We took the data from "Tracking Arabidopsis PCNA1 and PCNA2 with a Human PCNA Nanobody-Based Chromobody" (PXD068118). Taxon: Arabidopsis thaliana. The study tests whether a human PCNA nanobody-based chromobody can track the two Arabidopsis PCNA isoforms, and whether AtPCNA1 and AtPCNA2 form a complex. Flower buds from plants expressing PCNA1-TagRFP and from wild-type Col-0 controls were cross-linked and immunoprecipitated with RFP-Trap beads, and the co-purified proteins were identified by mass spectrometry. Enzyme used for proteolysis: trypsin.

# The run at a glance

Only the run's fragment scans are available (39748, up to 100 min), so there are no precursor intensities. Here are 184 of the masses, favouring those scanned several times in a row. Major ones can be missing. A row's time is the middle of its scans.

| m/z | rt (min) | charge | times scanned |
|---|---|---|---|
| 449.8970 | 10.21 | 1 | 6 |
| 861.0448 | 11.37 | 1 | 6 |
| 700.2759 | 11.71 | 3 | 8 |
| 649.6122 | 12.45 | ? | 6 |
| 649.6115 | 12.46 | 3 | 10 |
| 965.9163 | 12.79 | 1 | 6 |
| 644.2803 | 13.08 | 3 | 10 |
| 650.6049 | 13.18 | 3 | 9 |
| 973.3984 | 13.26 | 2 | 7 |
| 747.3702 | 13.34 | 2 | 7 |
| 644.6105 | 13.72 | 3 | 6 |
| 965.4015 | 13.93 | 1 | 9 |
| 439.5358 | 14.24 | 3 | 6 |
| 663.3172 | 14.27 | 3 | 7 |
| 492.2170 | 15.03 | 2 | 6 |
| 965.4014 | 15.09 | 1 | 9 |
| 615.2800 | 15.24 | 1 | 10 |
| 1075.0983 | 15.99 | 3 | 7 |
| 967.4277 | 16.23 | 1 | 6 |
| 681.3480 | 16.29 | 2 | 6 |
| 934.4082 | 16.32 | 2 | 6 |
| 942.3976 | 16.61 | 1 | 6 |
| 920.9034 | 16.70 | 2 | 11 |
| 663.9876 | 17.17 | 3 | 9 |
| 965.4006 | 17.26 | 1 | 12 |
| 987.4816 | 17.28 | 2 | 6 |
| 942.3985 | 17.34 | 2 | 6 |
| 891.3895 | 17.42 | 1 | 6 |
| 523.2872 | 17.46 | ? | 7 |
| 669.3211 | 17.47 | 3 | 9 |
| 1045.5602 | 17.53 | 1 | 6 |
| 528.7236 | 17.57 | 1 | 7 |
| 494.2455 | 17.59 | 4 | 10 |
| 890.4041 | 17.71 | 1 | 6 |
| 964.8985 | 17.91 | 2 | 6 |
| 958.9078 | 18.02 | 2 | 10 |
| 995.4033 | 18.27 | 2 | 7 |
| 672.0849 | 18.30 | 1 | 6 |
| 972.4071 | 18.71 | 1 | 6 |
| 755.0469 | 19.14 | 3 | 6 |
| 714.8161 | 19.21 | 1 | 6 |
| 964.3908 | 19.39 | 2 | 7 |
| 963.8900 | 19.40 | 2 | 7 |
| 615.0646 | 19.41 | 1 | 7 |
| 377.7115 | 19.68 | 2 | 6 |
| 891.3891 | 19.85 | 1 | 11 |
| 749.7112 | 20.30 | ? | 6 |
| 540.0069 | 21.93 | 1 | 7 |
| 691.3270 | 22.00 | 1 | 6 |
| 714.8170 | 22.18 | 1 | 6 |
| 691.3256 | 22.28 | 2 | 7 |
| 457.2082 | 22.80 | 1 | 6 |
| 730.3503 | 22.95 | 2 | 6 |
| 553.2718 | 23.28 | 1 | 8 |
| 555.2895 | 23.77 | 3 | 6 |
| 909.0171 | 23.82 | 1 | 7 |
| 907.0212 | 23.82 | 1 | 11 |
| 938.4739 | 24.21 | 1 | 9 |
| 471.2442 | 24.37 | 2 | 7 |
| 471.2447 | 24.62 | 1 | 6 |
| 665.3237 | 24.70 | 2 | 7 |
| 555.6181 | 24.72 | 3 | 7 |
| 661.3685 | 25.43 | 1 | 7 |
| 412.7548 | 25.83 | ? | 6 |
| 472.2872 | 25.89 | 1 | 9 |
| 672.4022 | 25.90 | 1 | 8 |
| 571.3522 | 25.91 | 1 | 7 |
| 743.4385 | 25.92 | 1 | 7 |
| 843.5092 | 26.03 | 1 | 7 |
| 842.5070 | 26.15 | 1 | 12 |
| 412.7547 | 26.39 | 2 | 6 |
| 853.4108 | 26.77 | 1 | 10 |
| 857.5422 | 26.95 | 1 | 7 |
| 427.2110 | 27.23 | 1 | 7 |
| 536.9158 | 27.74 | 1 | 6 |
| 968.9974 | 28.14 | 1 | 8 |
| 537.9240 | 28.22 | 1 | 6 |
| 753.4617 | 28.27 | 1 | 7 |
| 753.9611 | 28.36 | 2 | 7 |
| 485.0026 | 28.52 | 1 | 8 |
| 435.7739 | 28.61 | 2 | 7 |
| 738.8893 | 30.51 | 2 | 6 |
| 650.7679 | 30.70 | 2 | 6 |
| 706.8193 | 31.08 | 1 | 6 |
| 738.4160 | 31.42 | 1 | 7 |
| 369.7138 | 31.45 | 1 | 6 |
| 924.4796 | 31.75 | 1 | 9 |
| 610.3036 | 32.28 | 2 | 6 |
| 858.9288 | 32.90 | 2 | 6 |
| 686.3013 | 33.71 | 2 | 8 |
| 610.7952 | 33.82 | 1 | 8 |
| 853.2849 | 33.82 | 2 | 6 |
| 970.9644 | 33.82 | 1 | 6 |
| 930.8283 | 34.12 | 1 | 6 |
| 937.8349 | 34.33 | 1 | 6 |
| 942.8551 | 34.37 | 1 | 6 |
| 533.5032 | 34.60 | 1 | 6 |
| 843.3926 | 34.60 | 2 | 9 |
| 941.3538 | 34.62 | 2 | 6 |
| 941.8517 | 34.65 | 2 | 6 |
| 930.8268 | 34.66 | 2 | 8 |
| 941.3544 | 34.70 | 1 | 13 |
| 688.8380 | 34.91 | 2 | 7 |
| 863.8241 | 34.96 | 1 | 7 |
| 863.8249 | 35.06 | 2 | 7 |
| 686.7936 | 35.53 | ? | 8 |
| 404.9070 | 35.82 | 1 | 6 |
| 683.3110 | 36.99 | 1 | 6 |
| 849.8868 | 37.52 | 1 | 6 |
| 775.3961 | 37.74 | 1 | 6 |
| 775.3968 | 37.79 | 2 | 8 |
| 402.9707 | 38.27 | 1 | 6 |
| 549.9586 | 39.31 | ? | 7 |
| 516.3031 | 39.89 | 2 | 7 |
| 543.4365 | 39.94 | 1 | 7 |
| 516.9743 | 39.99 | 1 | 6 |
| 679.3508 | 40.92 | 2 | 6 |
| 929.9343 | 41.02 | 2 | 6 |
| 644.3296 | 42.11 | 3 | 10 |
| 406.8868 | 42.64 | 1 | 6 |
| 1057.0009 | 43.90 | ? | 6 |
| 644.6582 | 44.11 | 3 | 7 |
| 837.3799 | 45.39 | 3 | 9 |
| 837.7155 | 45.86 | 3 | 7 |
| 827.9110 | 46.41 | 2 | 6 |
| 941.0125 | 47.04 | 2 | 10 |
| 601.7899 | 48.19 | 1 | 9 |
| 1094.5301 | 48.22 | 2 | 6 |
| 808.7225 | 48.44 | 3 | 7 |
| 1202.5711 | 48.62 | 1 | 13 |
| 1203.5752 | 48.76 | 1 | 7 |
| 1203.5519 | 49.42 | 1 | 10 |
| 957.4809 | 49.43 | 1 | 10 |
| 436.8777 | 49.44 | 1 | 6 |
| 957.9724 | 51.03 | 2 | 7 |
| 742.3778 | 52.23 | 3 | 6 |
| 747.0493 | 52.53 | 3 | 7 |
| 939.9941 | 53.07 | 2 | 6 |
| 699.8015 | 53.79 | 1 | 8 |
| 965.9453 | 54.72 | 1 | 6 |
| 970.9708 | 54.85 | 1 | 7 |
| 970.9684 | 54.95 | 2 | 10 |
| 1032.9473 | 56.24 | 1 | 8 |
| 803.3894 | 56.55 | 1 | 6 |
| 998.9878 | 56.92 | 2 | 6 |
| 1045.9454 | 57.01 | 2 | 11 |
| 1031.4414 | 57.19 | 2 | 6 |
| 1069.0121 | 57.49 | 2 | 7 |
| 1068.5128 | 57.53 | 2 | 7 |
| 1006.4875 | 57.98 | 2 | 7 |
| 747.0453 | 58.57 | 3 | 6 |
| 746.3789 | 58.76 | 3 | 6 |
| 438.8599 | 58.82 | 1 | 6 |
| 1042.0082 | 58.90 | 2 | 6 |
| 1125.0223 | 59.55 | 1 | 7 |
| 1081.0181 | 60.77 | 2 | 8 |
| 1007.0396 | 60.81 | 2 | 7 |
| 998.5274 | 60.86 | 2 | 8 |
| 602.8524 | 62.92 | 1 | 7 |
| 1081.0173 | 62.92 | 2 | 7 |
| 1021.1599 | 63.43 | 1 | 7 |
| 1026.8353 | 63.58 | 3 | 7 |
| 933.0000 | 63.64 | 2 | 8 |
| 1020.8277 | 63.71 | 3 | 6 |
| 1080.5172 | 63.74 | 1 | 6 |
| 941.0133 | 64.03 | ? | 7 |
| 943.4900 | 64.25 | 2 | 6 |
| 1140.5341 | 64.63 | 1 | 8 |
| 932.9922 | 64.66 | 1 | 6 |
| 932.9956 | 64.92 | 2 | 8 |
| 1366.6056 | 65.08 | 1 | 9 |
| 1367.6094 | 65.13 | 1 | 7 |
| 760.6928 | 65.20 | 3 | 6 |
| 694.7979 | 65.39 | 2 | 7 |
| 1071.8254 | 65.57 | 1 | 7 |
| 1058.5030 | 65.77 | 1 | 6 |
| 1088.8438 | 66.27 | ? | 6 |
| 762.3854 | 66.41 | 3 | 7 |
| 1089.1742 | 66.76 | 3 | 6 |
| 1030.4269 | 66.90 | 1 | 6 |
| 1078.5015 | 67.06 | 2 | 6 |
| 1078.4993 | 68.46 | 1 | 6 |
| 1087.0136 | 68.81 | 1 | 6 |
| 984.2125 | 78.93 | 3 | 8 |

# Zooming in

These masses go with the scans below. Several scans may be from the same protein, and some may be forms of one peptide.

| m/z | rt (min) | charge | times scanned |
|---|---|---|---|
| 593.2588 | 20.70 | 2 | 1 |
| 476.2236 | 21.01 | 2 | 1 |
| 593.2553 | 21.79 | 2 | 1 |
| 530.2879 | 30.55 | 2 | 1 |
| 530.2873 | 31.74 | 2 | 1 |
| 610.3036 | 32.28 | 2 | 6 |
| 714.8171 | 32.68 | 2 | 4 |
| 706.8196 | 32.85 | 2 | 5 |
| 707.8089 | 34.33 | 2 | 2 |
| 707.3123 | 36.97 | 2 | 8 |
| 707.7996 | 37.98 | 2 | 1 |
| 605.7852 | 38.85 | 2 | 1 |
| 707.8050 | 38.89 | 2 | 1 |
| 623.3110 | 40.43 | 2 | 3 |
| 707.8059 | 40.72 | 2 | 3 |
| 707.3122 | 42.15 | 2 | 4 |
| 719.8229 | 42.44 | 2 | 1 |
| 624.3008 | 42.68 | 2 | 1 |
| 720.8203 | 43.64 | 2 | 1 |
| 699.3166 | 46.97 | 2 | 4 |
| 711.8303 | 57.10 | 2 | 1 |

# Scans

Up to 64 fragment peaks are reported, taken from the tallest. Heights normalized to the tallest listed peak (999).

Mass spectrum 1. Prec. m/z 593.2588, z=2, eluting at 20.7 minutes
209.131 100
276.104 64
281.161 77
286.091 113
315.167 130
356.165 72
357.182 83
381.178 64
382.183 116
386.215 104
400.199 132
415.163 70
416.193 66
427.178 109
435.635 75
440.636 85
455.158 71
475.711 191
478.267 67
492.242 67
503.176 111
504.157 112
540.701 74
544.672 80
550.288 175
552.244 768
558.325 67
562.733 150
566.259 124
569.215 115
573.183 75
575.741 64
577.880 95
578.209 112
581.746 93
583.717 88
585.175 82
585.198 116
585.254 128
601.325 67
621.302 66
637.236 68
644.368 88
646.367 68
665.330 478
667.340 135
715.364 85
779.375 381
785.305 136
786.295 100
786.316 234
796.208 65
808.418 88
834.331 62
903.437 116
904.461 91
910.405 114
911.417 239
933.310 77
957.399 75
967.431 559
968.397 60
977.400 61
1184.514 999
Explained peaks: b3+ 276.104 | y3+ 381.178 | internal GMNL 416.193 | y9-NH3++ 475.711 | b5-H2O+ 503.176 | b5-NH3+ 504.157 | y5+ 552.244 | y6+ 665.330 | y7+ 779.375 | y9-CH4SO+ 903.437 | y8+ 910.405 | y9+ 967.431
Proposed sequence: SMGMNLGNM[Oxidation]SK
Confidence: confident

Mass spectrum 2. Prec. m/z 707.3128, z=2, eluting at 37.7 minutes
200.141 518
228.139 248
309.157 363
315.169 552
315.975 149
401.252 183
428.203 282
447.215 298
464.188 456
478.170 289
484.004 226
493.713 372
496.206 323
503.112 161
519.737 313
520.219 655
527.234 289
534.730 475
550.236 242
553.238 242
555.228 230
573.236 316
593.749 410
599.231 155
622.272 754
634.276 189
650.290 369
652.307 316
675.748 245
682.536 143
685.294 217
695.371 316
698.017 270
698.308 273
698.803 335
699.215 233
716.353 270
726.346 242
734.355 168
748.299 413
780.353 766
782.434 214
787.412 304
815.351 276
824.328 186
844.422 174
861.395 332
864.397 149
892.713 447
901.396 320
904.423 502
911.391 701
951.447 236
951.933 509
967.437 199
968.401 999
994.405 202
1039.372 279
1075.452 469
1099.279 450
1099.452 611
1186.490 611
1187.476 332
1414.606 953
Explained peaks: a2+ 200.141 | b3+ 315.169 | b4-H2O+ 428.203 | y4+ 496.206 | y10++ 550.236 | y5+ 553.238 | y11++ 593.749 | b6+ 634.276 | y12++ 650.290 | prec-H2O++ 698.308 | prec-NH3++ 698.803 | y7-CH4SO+ 716.353 | b7+ 748.299 | y7+ 780.353 | b8+ 861.395 | b9-NH3+ 901.396 | y9-CH4SO+ 904.423 | y8+ 911.391 | y9+ 968.401 | y10+ 1099.452 | y11+ 1186.490
Proposed sequence: NLSMGMNLGN[Deamidated]M[Oxidation]SK
Confidence: fairly confident

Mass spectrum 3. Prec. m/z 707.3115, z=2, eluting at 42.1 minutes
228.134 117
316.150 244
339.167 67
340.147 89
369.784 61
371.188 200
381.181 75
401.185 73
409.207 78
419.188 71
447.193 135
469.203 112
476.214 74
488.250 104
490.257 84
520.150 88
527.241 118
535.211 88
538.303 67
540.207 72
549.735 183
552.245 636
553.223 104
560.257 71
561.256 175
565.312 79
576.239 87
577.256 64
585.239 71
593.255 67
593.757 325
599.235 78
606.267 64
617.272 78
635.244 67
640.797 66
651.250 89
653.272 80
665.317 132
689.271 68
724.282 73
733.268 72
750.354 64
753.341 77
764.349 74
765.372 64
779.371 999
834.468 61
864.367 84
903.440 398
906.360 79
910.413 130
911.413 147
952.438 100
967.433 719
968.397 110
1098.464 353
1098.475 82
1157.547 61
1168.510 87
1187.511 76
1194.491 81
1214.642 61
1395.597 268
Compared with scan 1, the neutral mass is about 228.11 Da heavier. The peaks in common include that scan's y3+, y5+, y7+, y8+ and y9+.
Explained peaks: internal NL 228.134 | b3+ 316.150 | y3+ 381.181 | b4+ 447.193 | y5-NH3+ 535.211 | y10++ 549.735 | y5+ 552.245 | y11-CH4SO++ 561.256 | y11++ 593.255 | b6+ 635.244 | y12-H2O++ 640.797 | y7+ 779.371 | y9-CH4SO+ 903.440 | y8+ 910.413 | y8+ M+1 911.413 | y9+ 967.433 | y10+ 1098.475
Proposed sequence: N[Deamidated]LSMGMNLGNM[Oxidation]SK
Confidence: fairly confident

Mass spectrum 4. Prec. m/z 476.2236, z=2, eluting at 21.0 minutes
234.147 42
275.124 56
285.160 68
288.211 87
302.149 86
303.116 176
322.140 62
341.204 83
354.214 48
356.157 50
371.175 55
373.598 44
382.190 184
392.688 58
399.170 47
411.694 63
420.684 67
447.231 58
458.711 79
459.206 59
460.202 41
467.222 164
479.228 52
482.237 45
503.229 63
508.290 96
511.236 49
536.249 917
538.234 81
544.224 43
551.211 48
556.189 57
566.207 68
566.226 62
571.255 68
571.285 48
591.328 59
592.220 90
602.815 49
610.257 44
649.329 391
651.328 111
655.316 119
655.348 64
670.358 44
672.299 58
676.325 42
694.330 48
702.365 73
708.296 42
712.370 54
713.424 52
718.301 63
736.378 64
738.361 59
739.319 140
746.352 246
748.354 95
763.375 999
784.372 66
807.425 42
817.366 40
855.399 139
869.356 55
Explained peaks: y2+ 234.147 | b3+ 303.116 | y7++ 382.190 | b4-NH3+ 399.170 | prec-H2O++ 467.222 | y4+ 479.228 | y5+ 536.249 | y6+ 649.329 | b7+ 718.301 | y7-NH3+ 746.352 | y7+ 763.375
Proposed sequence: GMNLGNMSK
Confidence: confident

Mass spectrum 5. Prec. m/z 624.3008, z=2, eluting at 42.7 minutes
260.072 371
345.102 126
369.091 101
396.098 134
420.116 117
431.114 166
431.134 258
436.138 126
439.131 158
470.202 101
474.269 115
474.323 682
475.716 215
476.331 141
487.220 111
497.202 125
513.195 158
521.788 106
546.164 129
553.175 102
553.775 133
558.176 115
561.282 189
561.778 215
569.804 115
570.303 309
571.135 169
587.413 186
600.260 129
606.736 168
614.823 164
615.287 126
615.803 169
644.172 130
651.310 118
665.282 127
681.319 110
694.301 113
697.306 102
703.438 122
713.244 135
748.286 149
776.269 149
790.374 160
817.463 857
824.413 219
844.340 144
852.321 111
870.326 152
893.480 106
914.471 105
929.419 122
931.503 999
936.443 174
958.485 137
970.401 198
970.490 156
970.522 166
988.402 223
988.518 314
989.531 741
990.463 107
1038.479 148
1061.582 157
Explained peaks: b2+ 260.072 | internal NDD 345.102 | b4+ 431.134 | y4+ 474.323 | b5+ 546.164 | y5+ 587.413 | prec-H2O++ 615.287 | b6-NH3+ 644.172 | y7+ 817.463 | b8-NH3+ 870.326 | y8-NH3+ 914.471 | y8+ 931.503 | b9-H2O+ 970.401 | y9-H2O+ 970.522 | b9+ 988.402 | y9+ 988.518
Proposed sequence: [Formyl]-C[Carbamidomethyl]AGNDDIITIK
Confidence: fairly confident

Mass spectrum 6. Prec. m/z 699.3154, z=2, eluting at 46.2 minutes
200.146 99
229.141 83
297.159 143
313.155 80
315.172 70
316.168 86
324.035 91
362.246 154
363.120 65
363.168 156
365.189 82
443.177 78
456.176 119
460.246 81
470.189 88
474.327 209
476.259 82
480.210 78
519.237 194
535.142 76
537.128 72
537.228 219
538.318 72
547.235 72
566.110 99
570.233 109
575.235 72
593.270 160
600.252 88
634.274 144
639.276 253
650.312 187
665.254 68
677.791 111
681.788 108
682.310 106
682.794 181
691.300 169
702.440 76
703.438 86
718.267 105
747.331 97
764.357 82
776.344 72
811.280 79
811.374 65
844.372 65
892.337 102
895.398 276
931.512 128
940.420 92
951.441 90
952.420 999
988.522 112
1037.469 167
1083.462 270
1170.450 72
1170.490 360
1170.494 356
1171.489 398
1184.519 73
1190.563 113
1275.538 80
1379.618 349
Compared with scan 2, this peptide measures about 15.99 Da lighter. Shared peaks include that scan's b6+. Moved by the same mass: that scan's y4+ to 480.210, y7+ to 764.357, y8+ to 895.398, y9+ to 952.420, y10+ to 1083.462.
Explained peaks: b3-H2O+ 297.159 | y3+ 365.189 | y4+ 480.210 | y5+ 537.228 | b6+ 634.274 | y6+ 650.312 | y7-NH3+ 747.331 | y7+ 764.357 | b8-NH3+ 844.372 | y8+ 895.398 | y9+ 952.420 | y10+ 1083.462 | y11+ 1170.494 | y11+ M+1 1171.489
Proposed sequence: NLSMGMNLGN[Deamidated]MSK
Confidence: confident

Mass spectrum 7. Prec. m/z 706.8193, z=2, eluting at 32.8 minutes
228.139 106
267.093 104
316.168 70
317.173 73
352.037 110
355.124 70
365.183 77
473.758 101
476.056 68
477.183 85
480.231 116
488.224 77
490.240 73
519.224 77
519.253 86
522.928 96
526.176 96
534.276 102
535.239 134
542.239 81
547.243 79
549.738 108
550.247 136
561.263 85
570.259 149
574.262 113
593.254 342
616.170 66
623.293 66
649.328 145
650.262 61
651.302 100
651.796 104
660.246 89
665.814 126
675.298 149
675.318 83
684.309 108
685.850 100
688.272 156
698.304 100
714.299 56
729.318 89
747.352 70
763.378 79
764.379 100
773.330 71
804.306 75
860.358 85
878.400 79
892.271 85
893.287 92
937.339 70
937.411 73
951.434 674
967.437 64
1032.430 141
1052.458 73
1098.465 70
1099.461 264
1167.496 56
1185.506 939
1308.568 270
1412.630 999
Compared with scan 3, the neutral mass is about 0.98 Da lighter. Recurring here: scan 3's y10+, y10++ and y11++.
Explained peaks: y6-H2O++ 316.168 | y3+ 365.183 | b5+ 519.224 | y10++ 549.738 | y11++ 593.254 | y6+ 649.328 | b6+ 650.262 | prec-NH3++ 698.304 | y7+ 763.378 | b8-NH3+ 860.358 | y9+ 951.434 | y10+ 1098.465 | y11-H2O+ 1167.496 | y11+ 1185.506 | prec+ 1412.630
Proposed sequence: NLSM[Oxidation]GMNLGNMSK
Confidence: confident

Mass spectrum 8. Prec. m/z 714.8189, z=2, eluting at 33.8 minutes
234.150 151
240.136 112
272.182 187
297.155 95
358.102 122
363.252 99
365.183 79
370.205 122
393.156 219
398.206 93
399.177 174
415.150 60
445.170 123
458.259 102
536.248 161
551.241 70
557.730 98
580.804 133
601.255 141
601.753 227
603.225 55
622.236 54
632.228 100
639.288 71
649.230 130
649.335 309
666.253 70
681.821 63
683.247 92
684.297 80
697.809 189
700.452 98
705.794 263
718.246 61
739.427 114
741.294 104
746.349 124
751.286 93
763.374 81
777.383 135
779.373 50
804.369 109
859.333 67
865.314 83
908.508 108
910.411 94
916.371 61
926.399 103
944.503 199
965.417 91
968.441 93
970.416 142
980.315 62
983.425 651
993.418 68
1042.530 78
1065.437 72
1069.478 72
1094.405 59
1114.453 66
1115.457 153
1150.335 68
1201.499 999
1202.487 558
Against scan 7, the neutral mass is about 16.00 Da heavier. The peaks in common include that scan's y3+, y6+ and y7+. Shifted by that mass, divided by the ion's charge: scan 7's b6+ to 666.253, y10+ to 1114.453, y10++ to 557.730, y11+ to 1201.499, y11++ to 601.255.
Explained peaks: b3-H2O+ 297.155 | y3+ 365.183 | b4-NH3+ 445.170 | y5+ 536.248 | y10++ 557.730 | y11++ 601.255 | b6-NH3+ 649.230 | y6+ 649.335 | b6+ 666.253 | y7-NH3+ 746.349 | y7+ 763.374 | y8+ 910.411 | y10+ 1114.453 | y11+ 1201.499
Proposed sequence: NLSM[Oxidation]GM[Oxidation]NLGNMSK
Confidence: confident

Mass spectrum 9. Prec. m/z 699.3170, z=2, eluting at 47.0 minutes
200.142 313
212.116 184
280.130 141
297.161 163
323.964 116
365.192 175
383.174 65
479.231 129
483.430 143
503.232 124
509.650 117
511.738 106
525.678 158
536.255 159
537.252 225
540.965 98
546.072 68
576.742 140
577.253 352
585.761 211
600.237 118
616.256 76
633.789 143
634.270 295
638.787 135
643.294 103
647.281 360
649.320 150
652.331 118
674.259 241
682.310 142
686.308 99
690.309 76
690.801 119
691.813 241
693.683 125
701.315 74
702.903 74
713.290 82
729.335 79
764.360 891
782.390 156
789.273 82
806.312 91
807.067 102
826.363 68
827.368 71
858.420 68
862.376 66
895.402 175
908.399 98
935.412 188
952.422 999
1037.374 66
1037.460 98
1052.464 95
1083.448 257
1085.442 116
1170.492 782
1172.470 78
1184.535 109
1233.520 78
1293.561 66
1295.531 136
Same precursor as scan 6. A modification may sit on another residue here, which would move the fragments between the two sites. Recurring here: that scan's b6+, y3+, y7+, y8+, y9+, y10+ and y11+.
Explained peaks: a2+ 200.142 | b3-H2O+ 297.161 | y3+ 365.192 | y4+ 479.231 | b5+ 503.232 | y5+ 536.255 | y11-H2O++ 576.742 | y11++ 585.761 | b6-H2O+ 616.256 | y12-NH3++ 633.789 | b6+ 634.270 | prec-H2O++ 690.309 | prec-NH3++ 690.801 | y7+ 764.360 | b8+ 862.376 | y8+ 895.402 | y9-NH3+ 935.412 | y9+ 952.422 | y10+ 1083.448 | y11+ 1170.492 | b12-H2O+ 1233.520
Proposed sequence: NLSMGMN[Deamidated]LGNMSK
Confidence: fairly confident

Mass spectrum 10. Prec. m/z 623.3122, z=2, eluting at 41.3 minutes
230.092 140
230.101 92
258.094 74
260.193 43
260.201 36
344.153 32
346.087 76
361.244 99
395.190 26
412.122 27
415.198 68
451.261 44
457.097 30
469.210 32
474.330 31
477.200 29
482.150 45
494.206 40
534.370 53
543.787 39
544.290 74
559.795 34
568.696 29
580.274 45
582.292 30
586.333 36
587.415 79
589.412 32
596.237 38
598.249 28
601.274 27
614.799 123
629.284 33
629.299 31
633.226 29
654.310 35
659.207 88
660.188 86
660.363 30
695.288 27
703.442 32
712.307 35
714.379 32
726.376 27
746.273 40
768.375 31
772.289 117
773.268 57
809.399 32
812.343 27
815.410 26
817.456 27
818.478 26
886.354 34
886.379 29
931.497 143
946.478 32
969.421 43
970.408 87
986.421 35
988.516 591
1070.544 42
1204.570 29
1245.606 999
Compared with scan 5, the neutral mass is about 1.98 Da lighter. Recurring here: that scan's y4+, y5+, y7+, y8+ and y9+. Shifted by that mass: that scan's b2+ to 258.094, b9+ to 986.421.
Explained peaks: a2+ 230.092 | b2+ 258.094 | y2+ 260.193 | y3+ 361.244 | b4-NH3+ 412.122 | y4+ 474.330 | y5+ 587.415 | prec-NH3++ 614.799 | b6+ 659.207 | b7+ 772.289 | y7+ 817.456 | y8+ 931.497 | b9+ 986.421 | y9+ 988.516 | prec+ 1245.606
Proposed sequence: [Delta:H(2)C(2)]-C[Carbamidomethyl]AGNDDIITIK
Confidence: fairly confident

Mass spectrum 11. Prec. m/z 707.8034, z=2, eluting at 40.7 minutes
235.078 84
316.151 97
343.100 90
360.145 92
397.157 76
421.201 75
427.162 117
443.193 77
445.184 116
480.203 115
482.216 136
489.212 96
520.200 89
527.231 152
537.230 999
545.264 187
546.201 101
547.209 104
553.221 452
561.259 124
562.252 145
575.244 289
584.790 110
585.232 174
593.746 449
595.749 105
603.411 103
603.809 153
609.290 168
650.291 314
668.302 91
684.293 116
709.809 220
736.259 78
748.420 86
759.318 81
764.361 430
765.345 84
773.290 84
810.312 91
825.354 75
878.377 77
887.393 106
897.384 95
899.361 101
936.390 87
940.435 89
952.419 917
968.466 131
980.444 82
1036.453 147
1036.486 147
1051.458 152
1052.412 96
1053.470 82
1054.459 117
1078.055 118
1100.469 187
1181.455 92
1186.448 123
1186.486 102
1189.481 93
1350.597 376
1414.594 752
Against scan 2, this peptide measures about 0.98 Da heavier. Shared peaks include scan 2's y11+, y11++ and y12++. Moved by the same mass: that scan's b3+ to 316.151.
Explained peaks: b3+ 316.151 | b4-H2O+ 445.184 | y4+ 480.203 | b5+ 520.200 | y5+ 537.230 | y11-NH3++ 585.232 | y11++ 593.746 | y12++ 650.291 | y7+ 764.361 | b8+ 878.377 | y9+ 952.419 | b11+ 1181.455 | y11+ 1186.486 | prec+ 1414.594
Proposed sequence: N[Deamidated]LSM[Oxidation]GMNLGN[Deamidated]MSK
Confidence: confident

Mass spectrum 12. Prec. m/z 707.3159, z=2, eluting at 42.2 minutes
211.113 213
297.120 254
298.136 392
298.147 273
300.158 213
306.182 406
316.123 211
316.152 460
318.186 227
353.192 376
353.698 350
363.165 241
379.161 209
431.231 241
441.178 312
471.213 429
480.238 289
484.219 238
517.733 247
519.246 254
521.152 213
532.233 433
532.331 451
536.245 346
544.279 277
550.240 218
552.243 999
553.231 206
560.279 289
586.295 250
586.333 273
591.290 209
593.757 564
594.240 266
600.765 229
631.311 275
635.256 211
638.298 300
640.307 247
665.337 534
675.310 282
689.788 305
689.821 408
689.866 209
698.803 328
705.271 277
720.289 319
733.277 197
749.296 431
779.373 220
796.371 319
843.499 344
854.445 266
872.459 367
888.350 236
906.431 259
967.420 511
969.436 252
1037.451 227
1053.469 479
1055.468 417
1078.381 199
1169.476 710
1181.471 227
The same precursor as scan 3 and at about the same time. Shared peaks include that scan's b3+, b6+, y5+, y7+ and y9+.
Explained peaks: b3-H2O+ 298.136 | b3+ 316.152 | y3-H2O+ 363.165 | y9++ 484.219 | y5+ 552.243 | b6+ 635.256 | y6+ 665.337 | prec-CH4SO++ 675.310 | prec-NH3++ 698.803 | b7+ 749.296 | y7+ 779.373 | y9+ 967.420
Proposed sequence: N[Deamidated]LSMGMNLGNM[Oxidation]SK
Confidence: tentative

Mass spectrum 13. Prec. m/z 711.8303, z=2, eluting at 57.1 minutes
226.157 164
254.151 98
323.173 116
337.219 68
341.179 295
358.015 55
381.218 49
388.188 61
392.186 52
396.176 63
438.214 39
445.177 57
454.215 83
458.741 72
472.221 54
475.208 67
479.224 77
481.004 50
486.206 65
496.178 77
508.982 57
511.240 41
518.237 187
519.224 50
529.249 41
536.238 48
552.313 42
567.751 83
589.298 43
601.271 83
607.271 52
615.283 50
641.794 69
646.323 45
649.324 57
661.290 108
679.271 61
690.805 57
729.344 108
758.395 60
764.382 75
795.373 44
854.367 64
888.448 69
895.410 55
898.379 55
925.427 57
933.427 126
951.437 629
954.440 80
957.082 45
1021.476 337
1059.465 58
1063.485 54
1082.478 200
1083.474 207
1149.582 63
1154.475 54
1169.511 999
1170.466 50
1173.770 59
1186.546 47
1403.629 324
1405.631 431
Relative to scan 7, this peptide measures about 10.02 Da heavier. Recurring here: that scan's y6+ and y9+. Shifted by that mass: that scan's b5+ to 529.249.
Explained peaks: a2+ 226.157 | b2+ 254.151 | b3-H2O+ 323.173 | b3+ 341.179 | b4-H2O+ 454.215 | b4+ 472.221 | y4+ 479.224 | b5-H2O+ 511.240 | y5-H2O+ 518.237 | y5-NH3+ 519.224 | b5+ 529.249 | y12++ 641.794 | y6+ 649.324 | y9-H2O+ 933.427 | y9+ 951.437 | y10+ 1082.478 | y10+ M+1 1083.474 | y11+ 1169.511
Proposed sequence: [Delta:H(2)C(2)]-NLSMGMNLGNMSK
Confidence: fairly confident

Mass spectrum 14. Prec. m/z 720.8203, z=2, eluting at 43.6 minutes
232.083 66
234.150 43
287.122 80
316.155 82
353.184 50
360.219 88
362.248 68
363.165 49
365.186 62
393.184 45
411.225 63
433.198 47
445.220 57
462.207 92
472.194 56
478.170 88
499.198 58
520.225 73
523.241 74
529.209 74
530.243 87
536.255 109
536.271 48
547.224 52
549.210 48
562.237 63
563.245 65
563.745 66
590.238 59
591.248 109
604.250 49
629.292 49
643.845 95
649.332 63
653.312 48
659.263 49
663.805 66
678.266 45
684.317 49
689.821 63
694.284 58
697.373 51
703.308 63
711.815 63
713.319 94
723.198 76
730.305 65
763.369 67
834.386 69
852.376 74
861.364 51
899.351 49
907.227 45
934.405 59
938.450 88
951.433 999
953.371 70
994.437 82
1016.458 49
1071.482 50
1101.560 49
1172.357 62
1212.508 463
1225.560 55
Relative to scan 8, this peptide measures about 12.00 Da heavier. Shared peaks include that scan's y3+, y5+, y6+ and y7+. Moved by the same mass: that scan's b6+ to 678.266.
Explained peaks: y3+ 365.186 | y4-NH3+ 462.207 | b4-H2O+ 472.194 | b5-H2O+ 529.209 | y5+ 536.255 | b5+ 547.224 | y6+ 649.332 | b6+ 678.266 | prec-H2O++ 711.815 | y7+ 763.369 | y9-NH3+ 934.405 | y9+ 951.433
Proposed sequence: [Formyl]-NLSM[Oxidation]GMNLGNMSK
Confidence: fairly confident

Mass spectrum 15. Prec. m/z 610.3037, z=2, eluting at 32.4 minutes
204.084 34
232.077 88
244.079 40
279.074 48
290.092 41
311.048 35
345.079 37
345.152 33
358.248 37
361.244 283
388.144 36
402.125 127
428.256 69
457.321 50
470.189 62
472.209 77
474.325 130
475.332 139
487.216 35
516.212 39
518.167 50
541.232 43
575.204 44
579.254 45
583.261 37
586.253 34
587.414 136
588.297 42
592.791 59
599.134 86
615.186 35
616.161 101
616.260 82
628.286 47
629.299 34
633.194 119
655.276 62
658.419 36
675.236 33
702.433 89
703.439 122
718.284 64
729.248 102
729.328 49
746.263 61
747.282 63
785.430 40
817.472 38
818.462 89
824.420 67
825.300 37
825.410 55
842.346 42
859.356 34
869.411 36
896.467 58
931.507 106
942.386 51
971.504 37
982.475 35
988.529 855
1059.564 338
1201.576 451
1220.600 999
Relative to scan 10, this peptide measures about 26.02 Da lighter. The peaks in common include scan 10's y3+, y4+, y5+, y7+, y8+ and y9+. Shifted by that mass: that scan's b2+ to 232.077, b6+ to 633.194, b7+ to 746.263.
Explained peaks: a2+ 204.084 | b2+ 232.077 | y3+ 361.244 | internal GNDD 402.125 | y4+ 474.325 | b5+ 518.167 | y5+ 587.414 | b6-H2O+ 615.186 | b6-NH3+ 616.161 | b6+ 633.194 | y6+ 702.433 | a7+ 718.284 | b7-NH3+ 729.248 | b7+ 746.263 | y7+ 817.472 | b8-NH3+ 842.346 | b8+ 859.356 | y8+ 931.507 | b9-H2O+ 942.386 | y9-NH3+ 971.504 | y9+ 988.529 | y10+ 1059.564
Proposed sequence: C[Carbamidomethyl]AGNDDIITIK
Confidence: confident

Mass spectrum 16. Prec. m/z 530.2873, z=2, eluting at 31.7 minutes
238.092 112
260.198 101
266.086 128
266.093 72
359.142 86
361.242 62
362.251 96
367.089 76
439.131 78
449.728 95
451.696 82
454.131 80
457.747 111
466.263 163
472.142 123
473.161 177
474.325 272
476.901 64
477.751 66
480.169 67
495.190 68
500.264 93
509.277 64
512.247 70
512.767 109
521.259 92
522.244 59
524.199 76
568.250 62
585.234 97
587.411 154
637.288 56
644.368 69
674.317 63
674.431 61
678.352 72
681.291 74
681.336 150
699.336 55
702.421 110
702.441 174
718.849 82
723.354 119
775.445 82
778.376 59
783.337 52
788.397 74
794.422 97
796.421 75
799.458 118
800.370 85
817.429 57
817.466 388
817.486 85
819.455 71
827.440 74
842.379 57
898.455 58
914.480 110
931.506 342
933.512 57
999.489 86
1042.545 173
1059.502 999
Relative to scan 15, the neutral mass is about 160.03 Da lighter. Shared peaks include that scan's y3+, y4+, y5+, y6+, y7+ and y8+. Shifted by that mass: scan 15's b6+ to 473.161 (b5+ here), b8+ to 699.336 (b7+ here).
Explained peaks: y2+ 260.198 | y3+ 361.242 | y8-NH3++ 457.747 | y8++ 466.263 | b5+ 473.161 | y4+ 474.325 | y5+ 587.411 | b7+ 699.336 | y6+ 702.441 | b8-NH3+ 783.337 | y7-H2O+ 799.458 | b8+ 800.370 | y7+ 817.466 | y8-NH3+ 914.480 | y8+ 931.506
Proposed sequence: AGNDDIITIK
Confidence: confident

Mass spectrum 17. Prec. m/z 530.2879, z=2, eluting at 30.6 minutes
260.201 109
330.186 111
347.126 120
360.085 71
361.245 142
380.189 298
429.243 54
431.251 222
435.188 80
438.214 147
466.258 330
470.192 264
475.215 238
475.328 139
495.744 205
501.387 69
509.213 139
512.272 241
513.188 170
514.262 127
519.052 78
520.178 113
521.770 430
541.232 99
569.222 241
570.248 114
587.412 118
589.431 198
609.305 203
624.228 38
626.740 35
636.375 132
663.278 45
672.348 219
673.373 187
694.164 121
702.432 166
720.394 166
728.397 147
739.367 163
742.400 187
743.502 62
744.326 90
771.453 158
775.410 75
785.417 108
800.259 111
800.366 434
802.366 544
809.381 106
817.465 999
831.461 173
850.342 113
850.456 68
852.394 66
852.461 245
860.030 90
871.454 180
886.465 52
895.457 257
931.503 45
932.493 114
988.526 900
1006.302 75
Same precursor as scan 16. Recurring here: that scan's b8+, y2+, y3+, y5+, y6+, y7+, y8+ and y8++.
Explained peaks: y2+ 260.201 | y3+ 361.245 | y8++ 466.258 | prec-NH3++ 521.770 | b6-NH3+ 569.222 | y5+ 587.412 | y6+ 702.432 | b8+ 800.366 | y7+ 817.465 | b9-H2O+ 895.457 | y8+ 931.503 | y9+ 988.526
Proposed sequence: AGNDDIITIK
Confidence: confident

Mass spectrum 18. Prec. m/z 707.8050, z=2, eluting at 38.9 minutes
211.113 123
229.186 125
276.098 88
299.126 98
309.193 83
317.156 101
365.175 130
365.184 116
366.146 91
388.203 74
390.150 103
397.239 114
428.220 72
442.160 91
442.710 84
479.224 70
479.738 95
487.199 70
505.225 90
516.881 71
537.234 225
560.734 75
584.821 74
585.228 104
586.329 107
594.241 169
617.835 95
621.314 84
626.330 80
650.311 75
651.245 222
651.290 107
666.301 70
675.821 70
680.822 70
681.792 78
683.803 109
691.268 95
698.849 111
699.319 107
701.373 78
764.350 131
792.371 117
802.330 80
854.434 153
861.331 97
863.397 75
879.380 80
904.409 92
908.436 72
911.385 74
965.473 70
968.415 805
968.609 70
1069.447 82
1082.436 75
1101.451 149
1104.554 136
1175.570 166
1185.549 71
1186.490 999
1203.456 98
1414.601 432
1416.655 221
Same precursor as scan 11, but 2 min earlier. A modification may sit on another residue here, which would move the fragments between the two sites. Shared peaks include scan 11's y5+, y7+ and y11+.
Explained peaks: internal SMG 276.098 | b3-NH3+ 299.126 | y3+ 365.184 | y5+ 537.234 | y11-NH3++ 585.228 | y6+ 650.311 | b6+ 651.245 | y7+ 764.350 | b8-NH3+ 861.331 | y8+ 911.385 | y9+ 968.415 | y10-NH3+ 1082.436 | y11+ 1186.490 | prec+ 1414.601
Proposed sequence: N[Deamidated]LSMGM[Oxidation]NLGN[Deamidated]MSK
Confidence: fairly confident

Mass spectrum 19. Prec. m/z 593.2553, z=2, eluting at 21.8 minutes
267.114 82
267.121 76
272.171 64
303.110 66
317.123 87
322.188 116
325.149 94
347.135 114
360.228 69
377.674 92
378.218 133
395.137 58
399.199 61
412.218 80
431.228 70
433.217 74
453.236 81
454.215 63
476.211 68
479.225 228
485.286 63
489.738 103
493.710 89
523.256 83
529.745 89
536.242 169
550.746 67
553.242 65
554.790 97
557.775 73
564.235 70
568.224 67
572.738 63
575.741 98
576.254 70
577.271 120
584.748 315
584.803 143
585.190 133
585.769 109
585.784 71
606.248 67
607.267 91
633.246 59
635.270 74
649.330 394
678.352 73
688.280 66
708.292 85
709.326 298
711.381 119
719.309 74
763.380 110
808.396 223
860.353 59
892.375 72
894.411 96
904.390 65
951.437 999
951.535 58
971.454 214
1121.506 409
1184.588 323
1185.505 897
Against scan 7, this peptide measures about 227.13 Da lighter. Recurring here: scan 7's y6+, y7+ and y9+.
Explained peaks: internal GMN 303.110 | internal NLGN 399.199 | y4+ 479.225 | y5+ 536.242 | prec-NH3++ 584.748 | y6+ 649.330 | y7+ 763.380 | y8+ 894.411 | y9+ 951.437 | prec+ 1185.505
Proposed sequence: SM[Oxidation]GMNLGNMSK
Confidence: confident

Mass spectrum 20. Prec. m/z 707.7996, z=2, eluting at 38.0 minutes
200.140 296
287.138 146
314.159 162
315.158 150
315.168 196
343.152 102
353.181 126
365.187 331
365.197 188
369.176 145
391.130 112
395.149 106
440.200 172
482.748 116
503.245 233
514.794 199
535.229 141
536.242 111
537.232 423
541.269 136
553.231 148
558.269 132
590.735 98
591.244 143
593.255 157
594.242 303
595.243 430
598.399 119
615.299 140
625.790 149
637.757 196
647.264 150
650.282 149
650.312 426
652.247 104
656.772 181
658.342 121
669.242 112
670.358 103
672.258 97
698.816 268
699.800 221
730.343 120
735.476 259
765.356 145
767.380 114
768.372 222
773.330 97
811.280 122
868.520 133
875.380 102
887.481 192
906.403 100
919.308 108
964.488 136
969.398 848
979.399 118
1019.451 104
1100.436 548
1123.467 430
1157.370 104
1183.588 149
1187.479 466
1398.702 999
Same precursor as scan 18. A modification may sit on another residue here, which would move the fragments between the two sites. Recurring here: that scan's y3+, y5+ and y6+.
Explained peaks: a2+ 200.140 | b3+ 315.168 | y3+ 365.187 | internal GN[Deamidated]MS 391.130 | y5+ 537.232 | y11++ 594.242 | y6+ 650.312 | y7+ 765.356 | y9+ 969.398 | y10+ 1100.436 | y11+ 1187.479
Proposed sequence: NLSMGM[Oxidation]N[Deamidated]LGN[Deamidated]MSK
Confidence: confident

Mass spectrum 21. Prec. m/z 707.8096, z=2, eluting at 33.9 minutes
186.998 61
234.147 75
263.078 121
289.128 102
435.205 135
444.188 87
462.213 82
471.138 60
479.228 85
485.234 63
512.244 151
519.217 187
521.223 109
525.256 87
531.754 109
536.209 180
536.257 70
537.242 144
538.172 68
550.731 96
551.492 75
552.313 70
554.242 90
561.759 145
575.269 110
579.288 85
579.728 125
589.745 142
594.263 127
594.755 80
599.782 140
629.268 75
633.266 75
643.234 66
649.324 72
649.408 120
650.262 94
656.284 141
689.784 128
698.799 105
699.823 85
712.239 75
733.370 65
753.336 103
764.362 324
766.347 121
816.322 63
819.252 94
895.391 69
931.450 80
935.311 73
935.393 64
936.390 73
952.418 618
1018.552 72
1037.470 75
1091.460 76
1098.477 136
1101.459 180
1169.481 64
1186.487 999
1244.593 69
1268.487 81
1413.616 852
Explained peaks: y2+ 234.147 | b4-H2O+ 444.188 | y4+ 479.228 | b5+ 519.217 | y5+ 536.257 | y6+ 649.324 | b6+ 650.262 | prec-NH3++ 698.799 | y7+ 764.362 | y8+ 895.391 | b9+ 935.393 | b9+ M+1 936.390 | y9+ 952.418 | y11-NH3+ 1169.481 | y11+ 1186.487 | prec+ 1413.616
Proposed sequence: NLSM[Oxidation]GMN[Deamidated]LGNMSK isolated at M+1
Confidence: fairly confident

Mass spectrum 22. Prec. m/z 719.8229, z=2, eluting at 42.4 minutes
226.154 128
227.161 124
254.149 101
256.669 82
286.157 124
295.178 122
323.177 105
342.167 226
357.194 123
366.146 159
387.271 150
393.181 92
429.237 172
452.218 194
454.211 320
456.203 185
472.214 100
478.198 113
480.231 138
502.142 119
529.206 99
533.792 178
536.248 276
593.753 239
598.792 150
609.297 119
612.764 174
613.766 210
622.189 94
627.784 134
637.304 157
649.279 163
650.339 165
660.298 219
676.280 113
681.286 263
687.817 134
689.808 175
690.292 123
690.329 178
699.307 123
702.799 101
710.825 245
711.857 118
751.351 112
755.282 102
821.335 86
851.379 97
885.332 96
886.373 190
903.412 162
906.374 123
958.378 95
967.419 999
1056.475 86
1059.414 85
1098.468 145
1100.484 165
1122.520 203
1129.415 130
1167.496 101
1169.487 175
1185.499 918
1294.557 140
Explained peaks: a2+ 226.154 | b2+ 254.149 | b3-H2O+ 323.177 | b4-H2O+ 454.211 | b4+ 472.214 | y5+ 536.248 | b6+ 676.280 | prec-H2O++ 710.825 | b8-NH3+ 886.373 | b8+ 903.412 | y9+ 967.419 | b10-H2O+ 1056.475 | y10+ 1098.468 | y11-H2O+ 1167.496 | y11+ 1185.499
Proposed sequence: [Delta:H(2)C(2)]-NLSMGM[Oxidation]NLGNMSK
Confidence: doubtful

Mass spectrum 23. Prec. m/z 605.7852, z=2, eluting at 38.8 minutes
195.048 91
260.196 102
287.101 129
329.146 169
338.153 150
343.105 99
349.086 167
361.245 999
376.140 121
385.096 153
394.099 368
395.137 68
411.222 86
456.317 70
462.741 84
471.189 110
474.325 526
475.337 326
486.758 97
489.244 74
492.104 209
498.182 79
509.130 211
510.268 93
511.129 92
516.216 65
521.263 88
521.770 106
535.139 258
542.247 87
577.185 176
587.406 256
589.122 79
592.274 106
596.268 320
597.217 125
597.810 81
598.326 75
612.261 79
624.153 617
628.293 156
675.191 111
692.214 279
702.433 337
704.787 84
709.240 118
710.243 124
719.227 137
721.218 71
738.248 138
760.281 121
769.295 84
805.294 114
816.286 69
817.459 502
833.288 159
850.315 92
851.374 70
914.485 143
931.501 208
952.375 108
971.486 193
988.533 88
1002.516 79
Against scan 15, the neutral mass is about 9.04 Da lighter. Recurring here: scan 15's y3+, y4+, y5+, y6+, y7+, y8+ and y9+. Shifted by that mass: scan 15's b5+ to 509.130, b6+ to 624.153, b8+ to 850.315.
Explained peaks: y2+ 260.196 | y3+ 361.245 | b4+ 394.099 | y4-H2O+ 456.317 | y4+ 474.325 | b5-NH3+ 492.104 | b5+ 509.130 | y10-NH3++ 521.770 | y5+ 587.406 | b6+ 624.153 | y6+ 702.433 | b7-H2O+ 719.227 | y7+ 817.459 | b8-NH3+ 833.288 | b8+ 850.315 | y8-NH3+ 914.485 | y8+ 931.501 | y9-NH3+ 971.486 | y9+ 988.533
Proposed sequence: C[Trioxidation]AGNDDIITIK
Confidence: fairly confident

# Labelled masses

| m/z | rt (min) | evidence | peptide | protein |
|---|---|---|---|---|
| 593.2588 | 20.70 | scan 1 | SMGMNLGNM[Oxidation]SK | PCNA (or a close relative) |
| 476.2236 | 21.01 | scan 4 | GMNLGNMSK | PCNA (or a close relative) |
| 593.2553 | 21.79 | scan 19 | SM[Oxidation]GMNLGNMSK | PCNA (or a close relative) |
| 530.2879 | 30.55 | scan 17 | AGNDDIITIK | PCNA (or a close relative) |
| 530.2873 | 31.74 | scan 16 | AGNDDIITIK | PCNA (or a close relative) |
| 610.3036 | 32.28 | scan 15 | C[Carbamidomethyl]AGNDDIITIK | PCNA (or a close relative) |
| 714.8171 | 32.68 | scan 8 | NLSM[Oxidation]GM[Oxidation]NLGNMSK | PCNA (or a close relative) |
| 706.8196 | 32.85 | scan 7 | NLSM[Oxidation]GMNLGNMSK | PCNA (or a close relative) |
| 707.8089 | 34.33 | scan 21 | NLSM[Oxidation]GMN[Deamidated]LGNMSK isolated at M+1 | PCNA (or a close relative) |
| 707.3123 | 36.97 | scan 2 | NLSMGMNLGN[Deamidated]M[Oxidation]SK | PCNA (or a close relative) |
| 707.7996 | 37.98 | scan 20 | NLSMGM[Oxidation]N[Deamidated]LGN[Deamidated]MSK | PCNA (or a close relative) |
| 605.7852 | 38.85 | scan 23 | C[Trioxidation]AGNDDIITIK | PCNA (or a close relative) |
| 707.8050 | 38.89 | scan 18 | N[Deamidated]LSMGM[Oxidation]NLGN[Deamidated]MSK | PCNA (or a close relative) |
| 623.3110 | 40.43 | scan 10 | [Delta:H(2)C(2)]-C[Carbamidomethyl]AGNDDIITIK | PCNA (or a close relative) |
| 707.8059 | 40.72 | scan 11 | N[Deamidated]LSM[Oxidation]GMNLGN[Deamidated]MSK | PCNA (or a close relative) |
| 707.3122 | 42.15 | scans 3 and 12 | N[Deamidated]LSMGMNLGNM[Oxidation]SK | PCNA (or a close relative) |
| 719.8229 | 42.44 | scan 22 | [Delta:H(2)C(2)]-NLSMGM[Oxidation]NLGNMSK (only a guess) | PCNA (or a close relative), if the peptide is right |
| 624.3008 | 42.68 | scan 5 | [Formyl]-C[Carbamidomethyl]AGNDDIITIK | PCNA (or a close relative) |
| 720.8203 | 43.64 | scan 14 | [Formyl]-NLSM[Oxidation]GMNLGNMSK | PCNA (or a close relative) |
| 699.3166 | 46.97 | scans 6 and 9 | NLSMGMNLGN[Deamidated]MSK | PCNA (or a close relative) |
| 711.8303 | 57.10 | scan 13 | [Delta:H(2)C(2)]-NLSMGMNLGNMSK | PCNA (or a close relative) |

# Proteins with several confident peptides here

- Scans 1, 2, 3, 4, 5, 6, 7, 8, 9, 10, 11, 13, 14, 15, 16, 17, 18, 19, 20, 21 and 23: 5 peptides of Proliferating cellular nuclear antigen 1 (PCNA, Q9M7Q7). These scans cover residues 65-77 and 81-91 of its 263 residues. Each could also come from a close relative. Scans 12 and 22 may belong here too.